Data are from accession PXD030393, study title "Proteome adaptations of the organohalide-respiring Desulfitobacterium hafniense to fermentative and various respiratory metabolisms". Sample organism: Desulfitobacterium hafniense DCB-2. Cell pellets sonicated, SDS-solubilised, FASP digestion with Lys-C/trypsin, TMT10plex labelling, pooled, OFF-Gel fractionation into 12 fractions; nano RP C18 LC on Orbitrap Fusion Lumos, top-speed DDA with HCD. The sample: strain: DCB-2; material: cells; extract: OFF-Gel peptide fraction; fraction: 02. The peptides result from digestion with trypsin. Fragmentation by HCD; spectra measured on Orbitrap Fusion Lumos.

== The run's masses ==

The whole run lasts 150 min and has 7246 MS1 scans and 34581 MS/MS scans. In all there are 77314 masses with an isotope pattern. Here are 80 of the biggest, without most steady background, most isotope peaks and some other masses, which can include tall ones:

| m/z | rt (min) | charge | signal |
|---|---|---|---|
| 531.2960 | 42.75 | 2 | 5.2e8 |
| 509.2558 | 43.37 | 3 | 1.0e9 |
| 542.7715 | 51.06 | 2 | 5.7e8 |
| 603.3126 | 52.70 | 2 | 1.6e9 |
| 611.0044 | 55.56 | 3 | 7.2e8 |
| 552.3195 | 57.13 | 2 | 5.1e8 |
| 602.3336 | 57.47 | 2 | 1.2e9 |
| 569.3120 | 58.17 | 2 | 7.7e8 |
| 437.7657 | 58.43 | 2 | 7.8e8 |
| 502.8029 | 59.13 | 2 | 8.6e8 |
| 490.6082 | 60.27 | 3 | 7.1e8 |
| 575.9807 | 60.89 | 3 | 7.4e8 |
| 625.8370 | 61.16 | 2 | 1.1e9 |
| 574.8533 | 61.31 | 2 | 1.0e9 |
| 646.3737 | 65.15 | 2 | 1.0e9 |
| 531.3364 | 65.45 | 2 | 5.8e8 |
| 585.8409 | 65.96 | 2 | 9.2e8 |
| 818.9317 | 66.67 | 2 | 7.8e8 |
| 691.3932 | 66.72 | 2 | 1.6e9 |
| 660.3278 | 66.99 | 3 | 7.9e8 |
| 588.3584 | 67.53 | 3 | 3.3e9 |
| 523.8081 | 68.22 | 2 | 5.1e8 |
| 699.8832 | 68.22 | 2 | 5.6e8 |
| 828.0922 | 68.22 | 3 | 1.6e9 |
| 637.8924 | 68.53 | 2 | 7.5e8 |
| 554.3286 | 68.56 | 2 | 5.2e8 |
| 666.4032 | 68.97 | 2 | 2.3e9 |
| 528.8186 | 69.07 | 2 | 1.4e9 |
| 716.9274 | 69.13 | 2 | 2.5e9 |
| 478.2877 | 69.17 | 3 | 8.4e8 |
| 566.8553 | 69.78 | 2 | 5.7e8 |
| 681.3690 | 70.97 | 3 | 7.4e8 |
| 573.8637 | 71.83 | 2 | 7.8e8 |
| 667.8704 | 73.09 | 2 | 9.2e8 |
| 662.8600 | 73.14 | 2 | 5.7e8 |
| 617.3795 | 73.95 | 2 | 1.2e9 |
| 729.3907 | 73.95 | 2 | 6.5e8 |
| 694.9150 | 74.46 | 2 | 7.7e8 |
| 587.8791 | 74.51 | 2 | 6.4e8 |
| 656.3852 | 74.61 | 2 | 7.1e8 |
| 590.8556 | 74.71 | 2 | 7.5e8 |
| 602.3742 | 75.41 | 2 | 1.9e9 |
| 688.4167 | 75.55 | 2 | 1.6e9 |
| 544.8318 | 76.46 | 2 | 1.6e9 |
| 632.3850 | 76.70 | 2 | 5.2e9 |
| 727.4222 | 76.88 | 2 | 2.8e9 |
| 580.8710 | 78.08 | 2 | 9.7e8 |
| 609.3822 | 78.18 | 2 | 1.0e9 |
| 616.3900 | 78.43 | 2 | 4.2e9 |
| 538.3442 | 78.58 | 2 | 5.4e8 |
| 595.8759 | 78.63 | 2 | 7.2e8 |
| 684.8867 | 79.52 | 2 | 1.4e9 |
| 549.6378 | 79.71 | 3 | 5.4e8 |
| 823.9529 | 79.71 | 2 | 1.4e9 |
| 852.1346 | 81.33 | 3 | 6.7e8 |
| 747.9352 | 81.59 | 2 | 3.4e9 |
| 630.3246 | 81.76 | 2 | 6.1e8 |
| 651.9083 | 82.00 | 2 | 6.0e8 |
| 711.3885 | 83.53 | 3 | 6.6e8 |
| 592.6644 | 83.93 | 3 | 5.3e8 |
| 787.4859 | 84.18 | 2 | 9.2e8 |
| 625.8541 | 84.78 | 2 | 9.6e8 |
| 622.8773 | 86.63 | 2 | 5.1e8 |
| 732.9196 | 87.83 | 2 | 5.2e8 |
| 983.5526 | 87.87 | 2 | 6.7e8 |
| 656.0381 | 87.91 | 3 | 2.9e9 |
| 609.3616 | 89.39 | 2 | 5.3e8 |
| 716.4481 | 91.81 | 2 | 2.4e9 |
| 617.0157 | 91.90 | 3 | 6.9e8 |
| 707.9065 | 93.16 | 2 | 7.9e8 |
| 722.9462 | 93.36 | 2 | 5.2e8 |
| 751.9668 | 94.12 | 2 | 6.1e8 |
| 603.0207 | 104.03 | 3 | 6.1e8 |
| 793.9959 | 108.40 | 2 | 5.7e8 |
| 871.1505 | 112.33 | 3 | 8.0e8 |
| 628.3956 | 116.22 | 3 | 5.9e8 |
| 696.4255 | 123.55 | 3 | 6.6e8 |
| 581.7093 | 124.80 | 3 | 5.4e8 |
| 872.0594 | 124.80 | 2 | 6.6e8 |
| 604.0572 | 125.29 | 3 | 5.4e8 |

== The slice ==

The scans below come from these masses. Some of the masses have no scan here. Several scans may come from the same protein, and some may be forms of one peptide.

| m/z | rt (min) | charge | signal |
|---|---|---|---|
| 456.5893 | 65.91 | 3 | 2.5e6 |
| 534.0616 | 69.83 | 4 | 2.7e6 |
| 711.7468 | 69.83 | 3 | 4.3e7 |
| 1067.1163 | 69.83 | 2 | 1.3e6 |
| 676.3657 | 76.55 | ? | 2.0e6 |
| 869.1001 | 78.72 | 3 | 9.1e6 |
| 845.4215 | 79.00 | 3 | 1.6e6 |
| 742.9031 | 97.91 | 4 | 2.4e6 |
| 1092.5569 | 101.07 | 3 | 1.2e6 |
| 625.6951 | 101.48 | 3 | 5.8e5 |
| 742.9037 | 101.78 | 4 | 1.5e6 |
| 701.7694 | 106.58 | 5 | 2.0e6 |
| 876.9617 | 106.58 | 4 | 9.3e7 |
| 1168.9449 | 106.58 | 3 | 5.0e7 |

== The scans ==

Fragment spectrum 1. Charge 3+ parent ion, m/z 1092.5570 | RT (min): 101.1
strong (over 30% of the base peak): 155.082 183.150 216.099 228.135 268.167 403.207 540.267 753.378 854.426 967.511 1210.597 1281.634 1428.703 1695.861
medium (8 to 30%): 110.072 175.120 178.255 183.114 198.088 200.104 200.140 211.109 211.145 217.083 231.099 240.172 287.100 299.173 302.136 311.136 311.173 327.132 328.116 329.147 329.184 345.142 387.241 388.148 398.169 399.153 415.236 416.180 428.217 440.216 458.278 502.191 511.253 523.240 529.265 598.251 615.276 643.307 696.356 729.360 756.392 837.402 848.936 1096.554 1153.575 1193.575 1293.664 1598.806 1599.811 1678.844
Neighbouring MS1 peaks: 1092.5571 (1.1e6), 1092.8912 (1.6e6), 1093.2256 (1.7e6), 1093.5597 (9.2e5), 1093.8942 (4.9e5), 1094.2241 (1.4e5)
Top candidate: INTEAQVLNTDGNPIPGLFAGGEITGGVHGGNR
Posterior probability: 99%
Protein: Urocanate reductase (Dhaf_4309, B8FUP4)
Identified fragments: 175.120 [y1+], 403.207 [y4+], 540.267 [y5+], 696.356 [y7+], 753.378 [y8+], 854.426 [y9+], 967.511 [y10+], 1096.554 [y11+], 1153.575 [y12+], 1210.597 [y13+], 1281.634 [y14+], 1428.703 [y15+], 1598.806 [y17+], 1695.861 [y18+], 228.135 [b2+], 329.184 [b3+], 529.265 [b5+], 756.392 [b7+], 523.240 [y5-NH3+], 837.402 [y9-NH3+], 1193.575 [y13-NH3+], 1678.844 [y18-NH3+], 211.109 [b2-NH3+], 311.173 [b3-H2O+], 440.216 [b4-H2O+], 511.253 [b5-H2O+], 200.140 [a2+], 155.082 [internal-PG], 183.150 [internal-PI-CO], 198.088 [internal-NT-H2O], 200.104 [internal-AQ], 211.145 [internal-PI], 216.099 [internal-NT], 217.083 [internal-TD], 231.099 [internal-TE], 268.167 [internal-IPG], 287.100 [internal-DGN], 299.173 [internal-AQV], 302.136 [internal-TEA], 311.136 [internal-EAQ-H2O], 327.132 [internal-NTE-H2O], 329.147 [internal-EAQ], 345.142 [internal-NTE], 388.148 [internal-NTDG], 415.236 [internal-PGLF], 416.180 [internal-NTEA], 428.217 [internal-EAQV], 110.072 [Imm-H], 1599.811 [y17+ isotope]

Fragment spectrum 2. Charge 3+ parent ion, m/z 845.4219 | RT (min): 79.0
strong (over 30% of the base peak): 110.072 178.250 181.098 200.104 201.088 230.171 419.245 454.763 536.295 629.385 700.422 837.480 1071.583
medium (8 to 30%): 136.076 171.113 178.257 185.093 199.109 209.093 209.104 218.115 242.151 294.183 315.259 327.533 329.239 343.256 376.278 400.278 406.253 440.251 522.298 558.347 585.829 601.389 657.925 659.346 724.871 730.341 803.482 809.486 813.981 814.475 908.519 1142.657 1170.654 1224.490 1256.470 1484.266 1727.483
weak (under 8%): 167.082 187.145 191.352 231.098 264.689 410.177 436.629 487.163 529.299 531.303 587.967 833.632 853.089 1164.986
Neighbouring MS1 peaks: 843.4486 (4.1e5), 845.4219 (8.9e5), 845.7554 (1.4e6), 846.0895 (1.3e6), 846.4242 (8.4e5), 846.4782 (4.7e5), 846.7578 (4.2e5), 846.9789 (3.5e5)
Top candidate: [+229.1629]-IAGSAAHAYVM[+15.9949]ENGGTTEPTIQA
Posterior probability: 98%
Protein: Urocanate reductase (Dhaf_4309, B8FUP4)
Identified fragments: 218.115 [y2+], 529.299 [y5+], 343.256 [b1+], 558.347 [b4+], 629.385 [b5+], 700.422 [b6+], 837.480 [b7+], 419.245 [b7++], 908.519 [b8+], 454.763 [b8++], 1071.583 [b9+], 536.295 [b9++], 1170.654 [b10+], 585.829 [b10++], 659.346 [b11++], 200.104 [y2-H2O+], 201.088 [y2-NH3+], 315.259 [a1+], 601.389 [a5+], 809.486 [a7+], 1142.657 [a10+], 171.113 [internal-PT-CO], 181.098 [internal-PT-H2O], 199.109 [internal-PT], 209.104 [internal-AH], 231.098 [internal-TE], 242.151 [internal-IQ], 410.177 [internal-YVM[+15.9949]], 440.251 [internal-PTIQ], 110.072 [Imm-H], 136.076 [Imm-Y], 230.171 [tag ion]

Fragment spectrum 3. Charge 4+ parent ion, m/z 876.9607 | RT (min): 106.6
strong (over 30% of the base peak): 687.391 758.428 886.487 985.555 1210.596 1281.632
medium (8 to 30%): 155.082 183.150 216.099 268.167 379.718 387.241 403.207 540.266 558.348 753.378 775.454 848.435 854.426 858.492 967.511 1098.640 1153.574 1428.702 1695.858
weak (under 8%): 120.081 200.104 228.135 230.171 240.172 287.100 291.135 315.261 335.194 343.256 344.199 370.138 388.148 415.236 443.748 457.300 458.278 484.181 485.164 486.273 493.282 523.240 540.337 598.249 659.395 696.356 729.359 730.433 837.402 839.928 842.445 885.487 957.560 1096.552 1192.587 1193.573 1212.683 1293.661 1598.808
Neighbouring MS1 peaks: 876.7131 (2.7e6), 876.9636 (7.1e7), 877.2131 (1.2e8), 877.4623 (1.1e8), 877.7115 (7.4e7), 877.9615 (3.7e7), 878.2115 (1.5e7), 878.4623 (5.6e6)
Relative to scan 1, this peptide measures about 229.16 Da heavier. The peaks in common include that scan's y10+, y11+, y12+, y13+, y14+, y15+, y17+ and y18+. Moved by the same mass: that scan's b2+ to 457.300, b3+ to 558.348, b5+ to 758.428, b7+ to 985.555.
Top candidate: [+229.1629]-INTEAQVLNTDGNPIPGLFAGGEITGGVHGGNR
Posterior probability: 99%
Protein: Urocanate reductase (Dhaf_4309, B8FUP4)
Identified fragments: 403.207 [y4+], 540.266 [y5+], 696.356 [y7+], 753.378 [y8+], 854.426 [y9+], 967.511 [y10+], 1096.552 [y11+], 1153.574 [y12+], 1210.596 [y13+], 1281.632 [y14+], 1428.702 [y15+], 1598.808 [y17+], 1695.858 [y18+], 848.435 [y18++], 343.256 [b1+], 457.300 [b2+], 558.348 [b3+], 687.391 [b4+], 758.428 [b5+], 886.487 [b6+], 985.555 [b7+], 1098.640 [b8+], 1212.683 [b9+], 523.240 [y5-NH3+], 837.402 [y9-NH3+], 1192.587 [y13-H2O+], 1193.573 [y13-NH3+], 839.928 [y18-NH3++], 540.337 [b3-H2O+], 315.261 [a1+], 659.395 [a4+], 730.433 [a5+], 858.492 [a6+], 957.560 [a7+], 155.082 [internal-PG], 200.104 [internal-AQ], 216.099 [internal-NT], 228.135 [internal-QV], 268.167 [internal-IPG], 287.100 [internal-DGN], 388.148 [internal-NTDG], 415.236 [internal-PGLF], 486.273 [internal-PGLFA], 120.081 [Imm-F], 230.171 [tag ion]

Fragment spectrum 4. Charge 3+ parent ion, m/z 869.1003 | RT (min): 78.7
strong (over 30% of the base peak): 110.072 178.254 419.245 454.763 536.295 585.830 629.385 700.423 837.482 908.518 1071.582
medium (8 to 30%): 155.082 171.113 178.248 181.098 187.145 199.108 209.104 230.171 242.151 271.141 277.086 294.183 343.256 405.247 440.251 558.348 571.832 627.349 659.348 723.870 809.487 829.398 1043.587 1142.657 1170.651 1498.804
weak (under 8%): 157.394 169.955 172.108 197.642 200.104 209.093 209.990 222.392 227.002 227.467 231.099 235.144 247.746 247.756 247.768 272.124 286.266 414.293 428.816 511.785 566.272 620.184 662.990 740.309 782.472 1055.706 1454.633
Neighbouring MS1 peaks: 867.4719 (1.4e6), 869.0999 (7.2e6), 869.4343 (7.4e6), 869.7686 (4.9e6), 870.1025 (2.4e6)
Against scan 2, this peptide measures about 71.04 Da heavier. Shared peaks include scan 2's b7++, b8+, b8++, b9+, b9++, b10+, b10++ and b11++.
Top candidate: [+229.1629]-IAGSAAHAYVM[+15.9949]ENGGTTEPTIQAA
Posterior probability: 90%
Protein: Urocanate reductase (Dhaf_4309, B8FUP4)
Identified fragments: 343.256 [b1+], 414.293 [b2+], 558.348 [b4+], 629.385 [b5+], 700.423 [b6+], 837.482 [b7+], 419.245 [b7++], 908.518 [b8+], 454.763 [b8++], 1071.582 [b9+], 536.295 [b9++], 1170.651 [b10+], 585.830 [b10++], 659.348 [b11++], 723.870 [b12++], 271.141 [y3-H2O+], 272.124 [y3-NH3+], 829.398 [b15-NH3++], 809.487 [a7+], 1043.587 [a9+], 1142.657 [a10+], 171.113 [internal-PT-CO], 172.108 [internal-QA-CO], 181.098 [internal-PT-H2O], 199.108 [internal-PT], 200.104 [internal-QA], 209.104 [internal-AH], 231.099 [internal-TE], 242.151 [internal-IQ], 277.086 [internal-M[+15.9949]E], 440.251 [internal-PTIQ], 110.072 [Imm-H], 230.171 [tag ion]

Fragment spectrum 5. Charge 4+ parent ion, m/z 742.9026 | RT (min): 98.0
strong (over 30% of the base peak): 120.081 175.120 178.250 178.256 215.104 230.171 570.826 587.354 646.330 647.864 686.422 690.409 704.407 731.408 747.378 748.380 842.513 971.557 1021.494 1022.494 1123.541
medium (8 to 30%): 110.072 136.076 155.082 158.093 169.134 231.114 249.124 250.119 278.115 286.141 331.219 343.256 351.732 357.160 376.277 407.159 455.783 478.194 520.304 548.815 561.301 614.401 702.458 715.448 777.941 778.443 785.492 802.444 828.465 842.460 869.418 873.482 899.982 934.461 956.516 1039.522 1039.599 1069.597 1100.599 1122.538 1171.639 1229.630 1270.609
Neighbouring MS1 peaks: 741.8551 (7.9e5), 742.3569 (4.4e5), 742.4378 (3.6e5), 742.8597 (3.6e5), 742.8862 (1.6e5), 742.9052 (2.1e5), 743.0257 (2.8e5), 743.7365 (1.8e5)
Top candidate: [+229.1629]-K[+229.1629]DHAETPGIFENAEEGVVGEIIR
Posterior probability: 99%
Protein: Urocanate reductase (Dhaf_4309, B8FUP4)
Identified fragments: 175.120 [y1+], 587.354 [y5+], 686.422 [y6+], 785.492 [y7+], 842.513 [y8+], 971.557 [y9+], 1100.599 [y10+], 1171.639 [y11+], 702.458 [b2+], 351.732 [b2++], 455.783 [b4++], 1039.599 [b5+], 520.304 [b5++], 570.826 [b6++], 647.864 [b8++], 704.407 [b9++], 777.941 [b10++], 842.460 [b11++], 158.093 [y1-NH3+], 155.082 [internal-PG], 286.141 [internal-EGV], 110.072 [Imm-H], 120.081 [Imm-F], 230.171 [tag ion], 778.443 [b10++ isotope]

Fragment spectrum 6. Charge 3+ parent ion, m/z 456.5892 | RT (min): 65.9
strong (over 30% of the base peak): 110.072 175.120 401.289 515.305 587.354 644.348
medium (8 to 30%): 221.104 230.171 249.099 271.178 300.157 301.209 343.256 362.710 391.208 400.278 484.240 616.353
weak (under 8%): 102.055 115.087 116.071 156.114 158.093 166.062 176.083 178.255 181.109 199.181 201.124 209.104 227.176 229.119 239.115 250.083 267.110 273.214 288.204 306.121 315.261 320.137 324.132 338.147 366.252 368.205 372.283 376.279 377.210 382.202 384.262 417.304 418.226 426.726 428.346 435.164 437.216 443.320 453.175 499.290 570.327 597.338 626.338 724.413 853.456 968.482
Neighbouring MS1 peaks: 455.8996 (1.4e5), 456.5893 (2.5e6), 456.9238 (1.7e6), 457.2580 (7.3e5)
Top candidate: [+229.1629]-AVDEHADLLR
Posterior probability: 99%
Protein: a variant or close relative of Glutamine synthetase catalytic region (Dhaf_1327, B8G265)
Identified fragments: 175.120 [y1+], 288.204 [y2+], 401.289 [y3+], 587.354 [y5+], 724.413 [y6+], 362.710 [y6++], 853.456 [y7+], 968.482 [y8+], 301.209 [b1+], 400.278 [b2+], 515.305 [b3+], 644.348 [b4+], 391.208 [b5++], 426.726 [b6++], 484.240 [b7++], 158.093 [y1-NH3+], 271.178 [y2-NH3+], 384.262 [y3-NH3+], 499.290 [y4-NH3+], 570.327 [y5-NH3+], 418.226 [y7-H2O++], 626.338 [b4-H2O+], 382.202 [b5-H2O++], 273.214 [a1+], 372.283 [a2+], 616.353 [a4+], 181.109 [internal-HA-CO], 199.181 [internal-LL-CO], 201.124 [internal-DL-CO], 209.104 [internal-HA], 227.176 [internal-LL], 229.119 [internal-DL], 239.115 [internal-EH-CO], 249.099 [internal-EH-H2O], 267.110 [internal-EH], 300.157 [internal-ADL], 320.137 [internal-EHA-H2O], 324.132 [internal-HAD], 338.147 [internal-EHA], 437.216 [internal-HADL], 453.175 [internal-DEHA], 102.055 [Imm-E], 110.072 [Imm-H], 230.171 [tag ion]

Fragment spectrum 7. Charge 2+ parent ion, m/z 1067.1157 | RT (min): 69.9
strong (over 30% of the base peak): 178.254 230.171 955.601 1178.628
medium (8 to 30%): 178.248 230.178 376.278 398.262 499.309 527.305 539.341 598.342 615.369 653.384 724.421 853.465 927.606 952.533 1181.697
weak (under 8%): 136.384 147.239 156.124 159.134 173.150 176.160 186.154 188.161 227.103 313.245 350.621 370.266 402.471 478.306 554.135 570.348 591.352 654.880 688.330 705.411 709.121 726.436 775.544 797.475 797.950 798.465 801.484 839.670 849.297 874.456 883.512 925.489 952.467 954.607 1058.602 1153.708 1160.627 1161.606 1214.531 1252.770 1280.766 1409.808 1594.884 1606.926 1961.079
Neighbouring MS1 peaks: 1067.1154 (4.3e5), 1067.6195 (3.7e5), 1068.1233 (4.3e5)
Top candidate: [+229.1629]-PAEAK[+229.1629]PEVEANYK[+229.1629]
Posterior probability: 99%
Protein: Urocanate reductase (Dhaf_4309, B8FUP4)
Identified fragments: 376.278 [y1+], 539.341 [y2+], 653.384 [y3+], 724.421 [y4+], 853.465 [y5+], 952.533 [y6+], 1178.628 [y8+], 1606.926 [y10+], 398.262 [b2+], 527.305 [b3+], 598.342 [b4+], 955.601 [b5+], 1181.697 [b7+], 591.352 [b7++], 1280.766 [b8+], 1409.808 [b9+], 705.411 [b9++], 1594.884 [b11+], 797.950 [b11++], 1160.627 [y8-H2O+], 1161.606 [y8-NH3+], 370.266 [a2+], 499.309 [a3+], 570.348 [a4+], 927.606 [a5+], 1153.708 [a7+], 1252.770 [a8+], 1058.602 [p-NH3++], 227.103 [internal-PE], 230.171 [tag ion]

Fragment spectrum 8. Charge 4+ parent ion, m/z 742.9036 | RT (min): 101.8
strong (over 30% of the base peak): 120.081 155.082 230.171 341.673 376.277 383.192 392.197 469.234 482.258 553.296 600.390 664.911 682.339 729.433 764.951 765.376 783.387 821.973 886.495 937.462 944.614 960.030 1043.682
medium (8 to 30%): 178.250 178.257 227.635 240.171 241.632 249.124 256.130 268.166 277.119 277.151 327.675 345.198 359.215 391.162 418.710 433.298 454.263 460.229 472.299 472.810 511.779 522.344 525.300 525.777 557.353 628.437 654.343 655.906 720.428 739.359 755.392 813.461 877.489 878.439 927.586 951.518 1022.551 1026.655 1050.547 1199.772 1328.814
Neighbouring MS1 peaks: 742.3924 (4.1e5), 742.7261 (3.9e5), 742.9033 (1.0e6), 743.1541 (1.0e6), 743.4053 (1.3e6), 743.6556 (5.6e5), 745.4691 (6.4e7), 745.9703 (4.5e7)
Top candidate: [+229.1629]-DHAETPGIFENAEEGVVGEIIRK[+229.1629]
Posterior probability: 99%
Protein: Urocanate reductase (Dhaf_4309, B8FUP4)
Identified fragments: 376.277 [y1+], 944.614 [y6+], 472.810 [y6++], 1043.682 [y7+], 522.344 [y7++], 1199.772 [y9+], 600.390 [y9++], 1328.814 [y10+], 664.911 [y10++], 729.433 [y11++], 764.951 [y12++], 821.973 [y13++], 886.495 [y14++], 960.030 [y15++], 345.198 [b1+], 482.258 [b2+], 241.632 [b2++], 553.296 [b3+], 277.151 [b3++], 682.339 [b4+], 341.673 [b4++], 783.387 [b5+], 392.197 [b5++], 937.462 [b7+], 469.234 [b7++], 1050.547 [b8+], 525.777 [b8++], 628.437 [y3-NH3+], 927.586 [y6-NH3+], 1026.655 [y7-NH3+], 655.906 [y10-H2O++], 720.428 [y11-H2O++], 813.461 [y13-NH3++], 877.489 [y14-H2O++], 951.518 [y15-NH3++], 765.376 [b5-H2O+], 383.192 [b5-H2O++], 460.229 [b7-H2O++], 454.263 [a2+], 525.300 [a3+], 654.343 [a4+], 755.392 [a5+], 1022.551 [a8+], 155.082 [internal-PG], 249.124 [internal-FE-CO], 256.130 [internal-TPG], 268.166 [internal-PGI], 277.119 [internal-FE], 391.162 [internal-FEN], 120.081 [Imm-F], 230.171 [tag ion]

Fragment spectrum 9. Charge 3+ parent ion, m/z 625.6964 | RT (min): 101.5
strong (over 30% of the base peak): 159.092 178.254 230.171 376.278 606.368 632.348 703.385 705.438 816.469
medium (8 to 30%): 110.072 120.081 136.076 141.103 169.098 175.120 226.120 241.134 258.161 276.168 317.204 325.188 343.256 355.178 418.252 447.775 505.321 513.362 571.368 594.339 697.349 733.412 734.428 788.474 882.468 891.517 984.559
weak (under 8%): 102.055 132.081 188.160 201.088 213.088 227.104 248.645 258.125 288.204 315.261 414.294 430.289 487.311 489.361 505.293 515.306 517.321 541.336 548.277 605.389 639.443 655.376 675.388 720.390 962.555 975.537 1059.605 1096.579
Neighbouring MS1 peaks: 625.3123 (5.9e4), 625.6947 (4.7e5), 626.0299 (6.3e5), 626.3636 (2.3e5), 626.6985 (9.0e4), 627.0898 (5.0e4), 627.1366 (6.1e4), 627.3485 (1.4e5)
Top candidate: [+229.1629]-STVDAIPAWVTEK[+229.1629]
Posterior probability: 99%
Protein: a variant or close relative of Glutamine synthetase catalytic region (Dhaf_1327, B8G265)
Identified fragments: 376.278 [y1+], 505.321 [y2+], 606.368 [y3+], 705.438 [y4+], 891.517 [y5+], 962.555 [y6+], 1059.605 [y7+], 317.204 [b1+], 418.252 [b2+], 517.321 [b3+], 632.348 [b4+], 703.385 [b5+], 816.469 [b6+], 984.559 [b8+], 487.311 [y2-H2O+], 675.388 [a5+], 788.474 [a6+], 141.103 [internal-PA-CO], 169.098 [internal-PA], 258.125 [internal-AW], 355.178 [internal-PAW], 102.055 [Imm-E], 159.092 [Imm-W], 230.171 [tag ion]

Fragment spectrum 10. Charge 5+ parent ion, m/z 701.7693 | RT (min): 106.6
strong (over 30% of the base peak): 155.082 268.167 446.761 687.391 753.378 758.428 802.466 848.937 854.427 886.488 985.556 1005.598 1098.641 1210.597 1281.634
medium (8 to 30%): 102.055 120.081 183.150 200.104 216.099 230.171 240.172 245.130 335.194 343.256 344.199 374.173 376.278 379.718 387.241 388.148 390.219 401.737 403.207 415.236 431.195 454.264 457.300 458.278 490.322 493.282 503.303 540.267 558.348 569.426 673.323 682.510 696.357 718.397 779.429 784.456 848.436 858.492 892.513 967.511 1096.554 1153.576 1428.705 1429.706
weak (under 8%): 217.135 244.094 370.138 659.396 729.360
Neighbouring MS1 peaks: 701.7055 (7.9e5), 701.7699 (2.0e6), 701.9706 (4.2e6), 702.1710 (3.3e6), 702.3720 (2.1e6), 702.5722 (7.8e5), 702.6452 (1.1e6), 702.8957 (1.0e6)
Same neutral mass as scan 3, in a different charge state and at about the same time. Shared peaks include that scan's y9+, y10+, y11+, y12+, y13+, y14+, y15+ and y18++.
Top candidate: [+229.1629]-INTEAQVLNTDGNPIPGLFAGGEITGGVHGGNR
Posterior probability: 99%
Protein: Urocanate reductase (Dhaf_4309, B8FUP4)
Identified fragments: 403.207 [y4+], 540.267 [y5+], 696.357 [y7+], 753.378 [y8+], 854.427 [y9+], 967.511 [y10+], 1096.554 [y11+], 1153.576 [y12+], 1210.597 [y13+], 1281.634 [y14+], 1428.705 [y15+], 848.436 [y18++], 343.256 [b1+], 457.300 [b2+], 558.348 [b3+], 687.391 [b4+], 758.428 [b5+], 886.488 [b6+], 985.556 [b7+], 1098.641 [b8+], 659.396 [a4+], 858.492 [a6+], 155.082 [internal-PG], 200.104 [internal-AQ], 216.099 [internal-NT], 244.094 [internal-GGE], 268.167 [internal-IPG], 388.148 [internal-NTDG], 415.236 [internal-PGLF], 102.055 [Imm-E], 120.081 [Imm-F], 230.171 [tag ion], 848.937 [y18++ isotope], 1429.706 [y15+ isotope]

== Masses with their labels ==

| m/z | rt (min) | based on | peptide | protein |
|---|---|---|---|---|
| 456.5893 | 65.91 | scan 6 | [+229.1629]-AVDEHADLLR | a variant or close relative of Glutamine synthetase catalytic region (B8G265) |
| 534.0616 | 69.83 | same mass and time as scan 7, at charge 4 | [+229.1629]-PAEAK[+229.1629]PEVEANYK[+229.1629] | Urocanate reductase (B8FUP4) |
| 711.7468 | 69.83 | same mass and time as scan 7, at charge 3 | [+229.1629]-PAEAK[+229.1629]PEVEANYK[+229.1629] | Urocanate reductase (B8FUP4) |
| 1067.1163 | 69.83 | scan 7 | [+229.1629]-PAEAK[+229.1629]PEVEANYK[+229.1629] | Urocanate reductase (B8FUP4) |
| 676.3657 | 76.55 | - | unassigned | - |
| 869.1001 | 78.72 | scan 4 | [+229.1629]-IAGSAAHAYVM[+15.9949]ENGGTTEPTIQAA | Urocanate reductase (B8FUP4) |
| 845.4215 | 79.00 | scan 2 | [+229.1629]-IAGSAAHAYVM[+15.9949]ENGGTTEPTIQA | Urocanate reductase (B8FUP4) |
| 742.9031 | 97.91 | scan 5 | [+229.1629]-K[+229.1629]DHAETPGIFENAEEGVVGEIIR | Urocanate reductase (B8FUP4) |
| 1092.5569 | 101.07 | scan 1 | INTEAQVLNTDGNPIPGLFAGGEITGGVHGGNR | Urocanate reductase (B8FUP4) |
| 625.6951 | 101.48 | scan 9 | [+229.1629]-STVDAIPAWVTEK[+229.1629] | a variant or close relative of Glutamine synthetase catalytic region (B8G265) |
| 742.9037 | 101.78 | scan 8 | [+229.1629]-DHAETPGIFENAEEGVVGEIIRK[+229.1629] | Urocanate reductase (B8FUP4) |
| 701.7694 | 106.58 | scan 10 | [+229.1629]-INTEAQVLNTDGNPIPGLFAGGEITGGVHGGNR | Urocanate reductase (B8FUP4) |
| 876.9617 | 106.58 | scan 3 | [+229.1629]-INTEAQVLNTDGNPIPGLFAGGEITGGVHGGNR | Urocanate reductase (B8FUP4) |
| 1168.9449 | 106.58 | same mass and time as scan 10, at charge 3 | [+229.1629]-INTEAQVLNTDGNPIPGLFAGGEITGGVHGGNR | Urocanate reductase (B8FUP4) |

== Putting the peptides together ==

- Scans 1, 2, 3, 4, 5, 7, 8 and 10: 6 peptides of Urocanate reductase (Dhaf_4309, B8FUP4). These scans cover residues 428-460, 475-498, 501-513 and 545-568 of its 598 residues.
- Scans 6 and 9: 2 peptides of Glutamine synthetase catalytic region (Dhaf_1327, B8G265) or of its close relatives.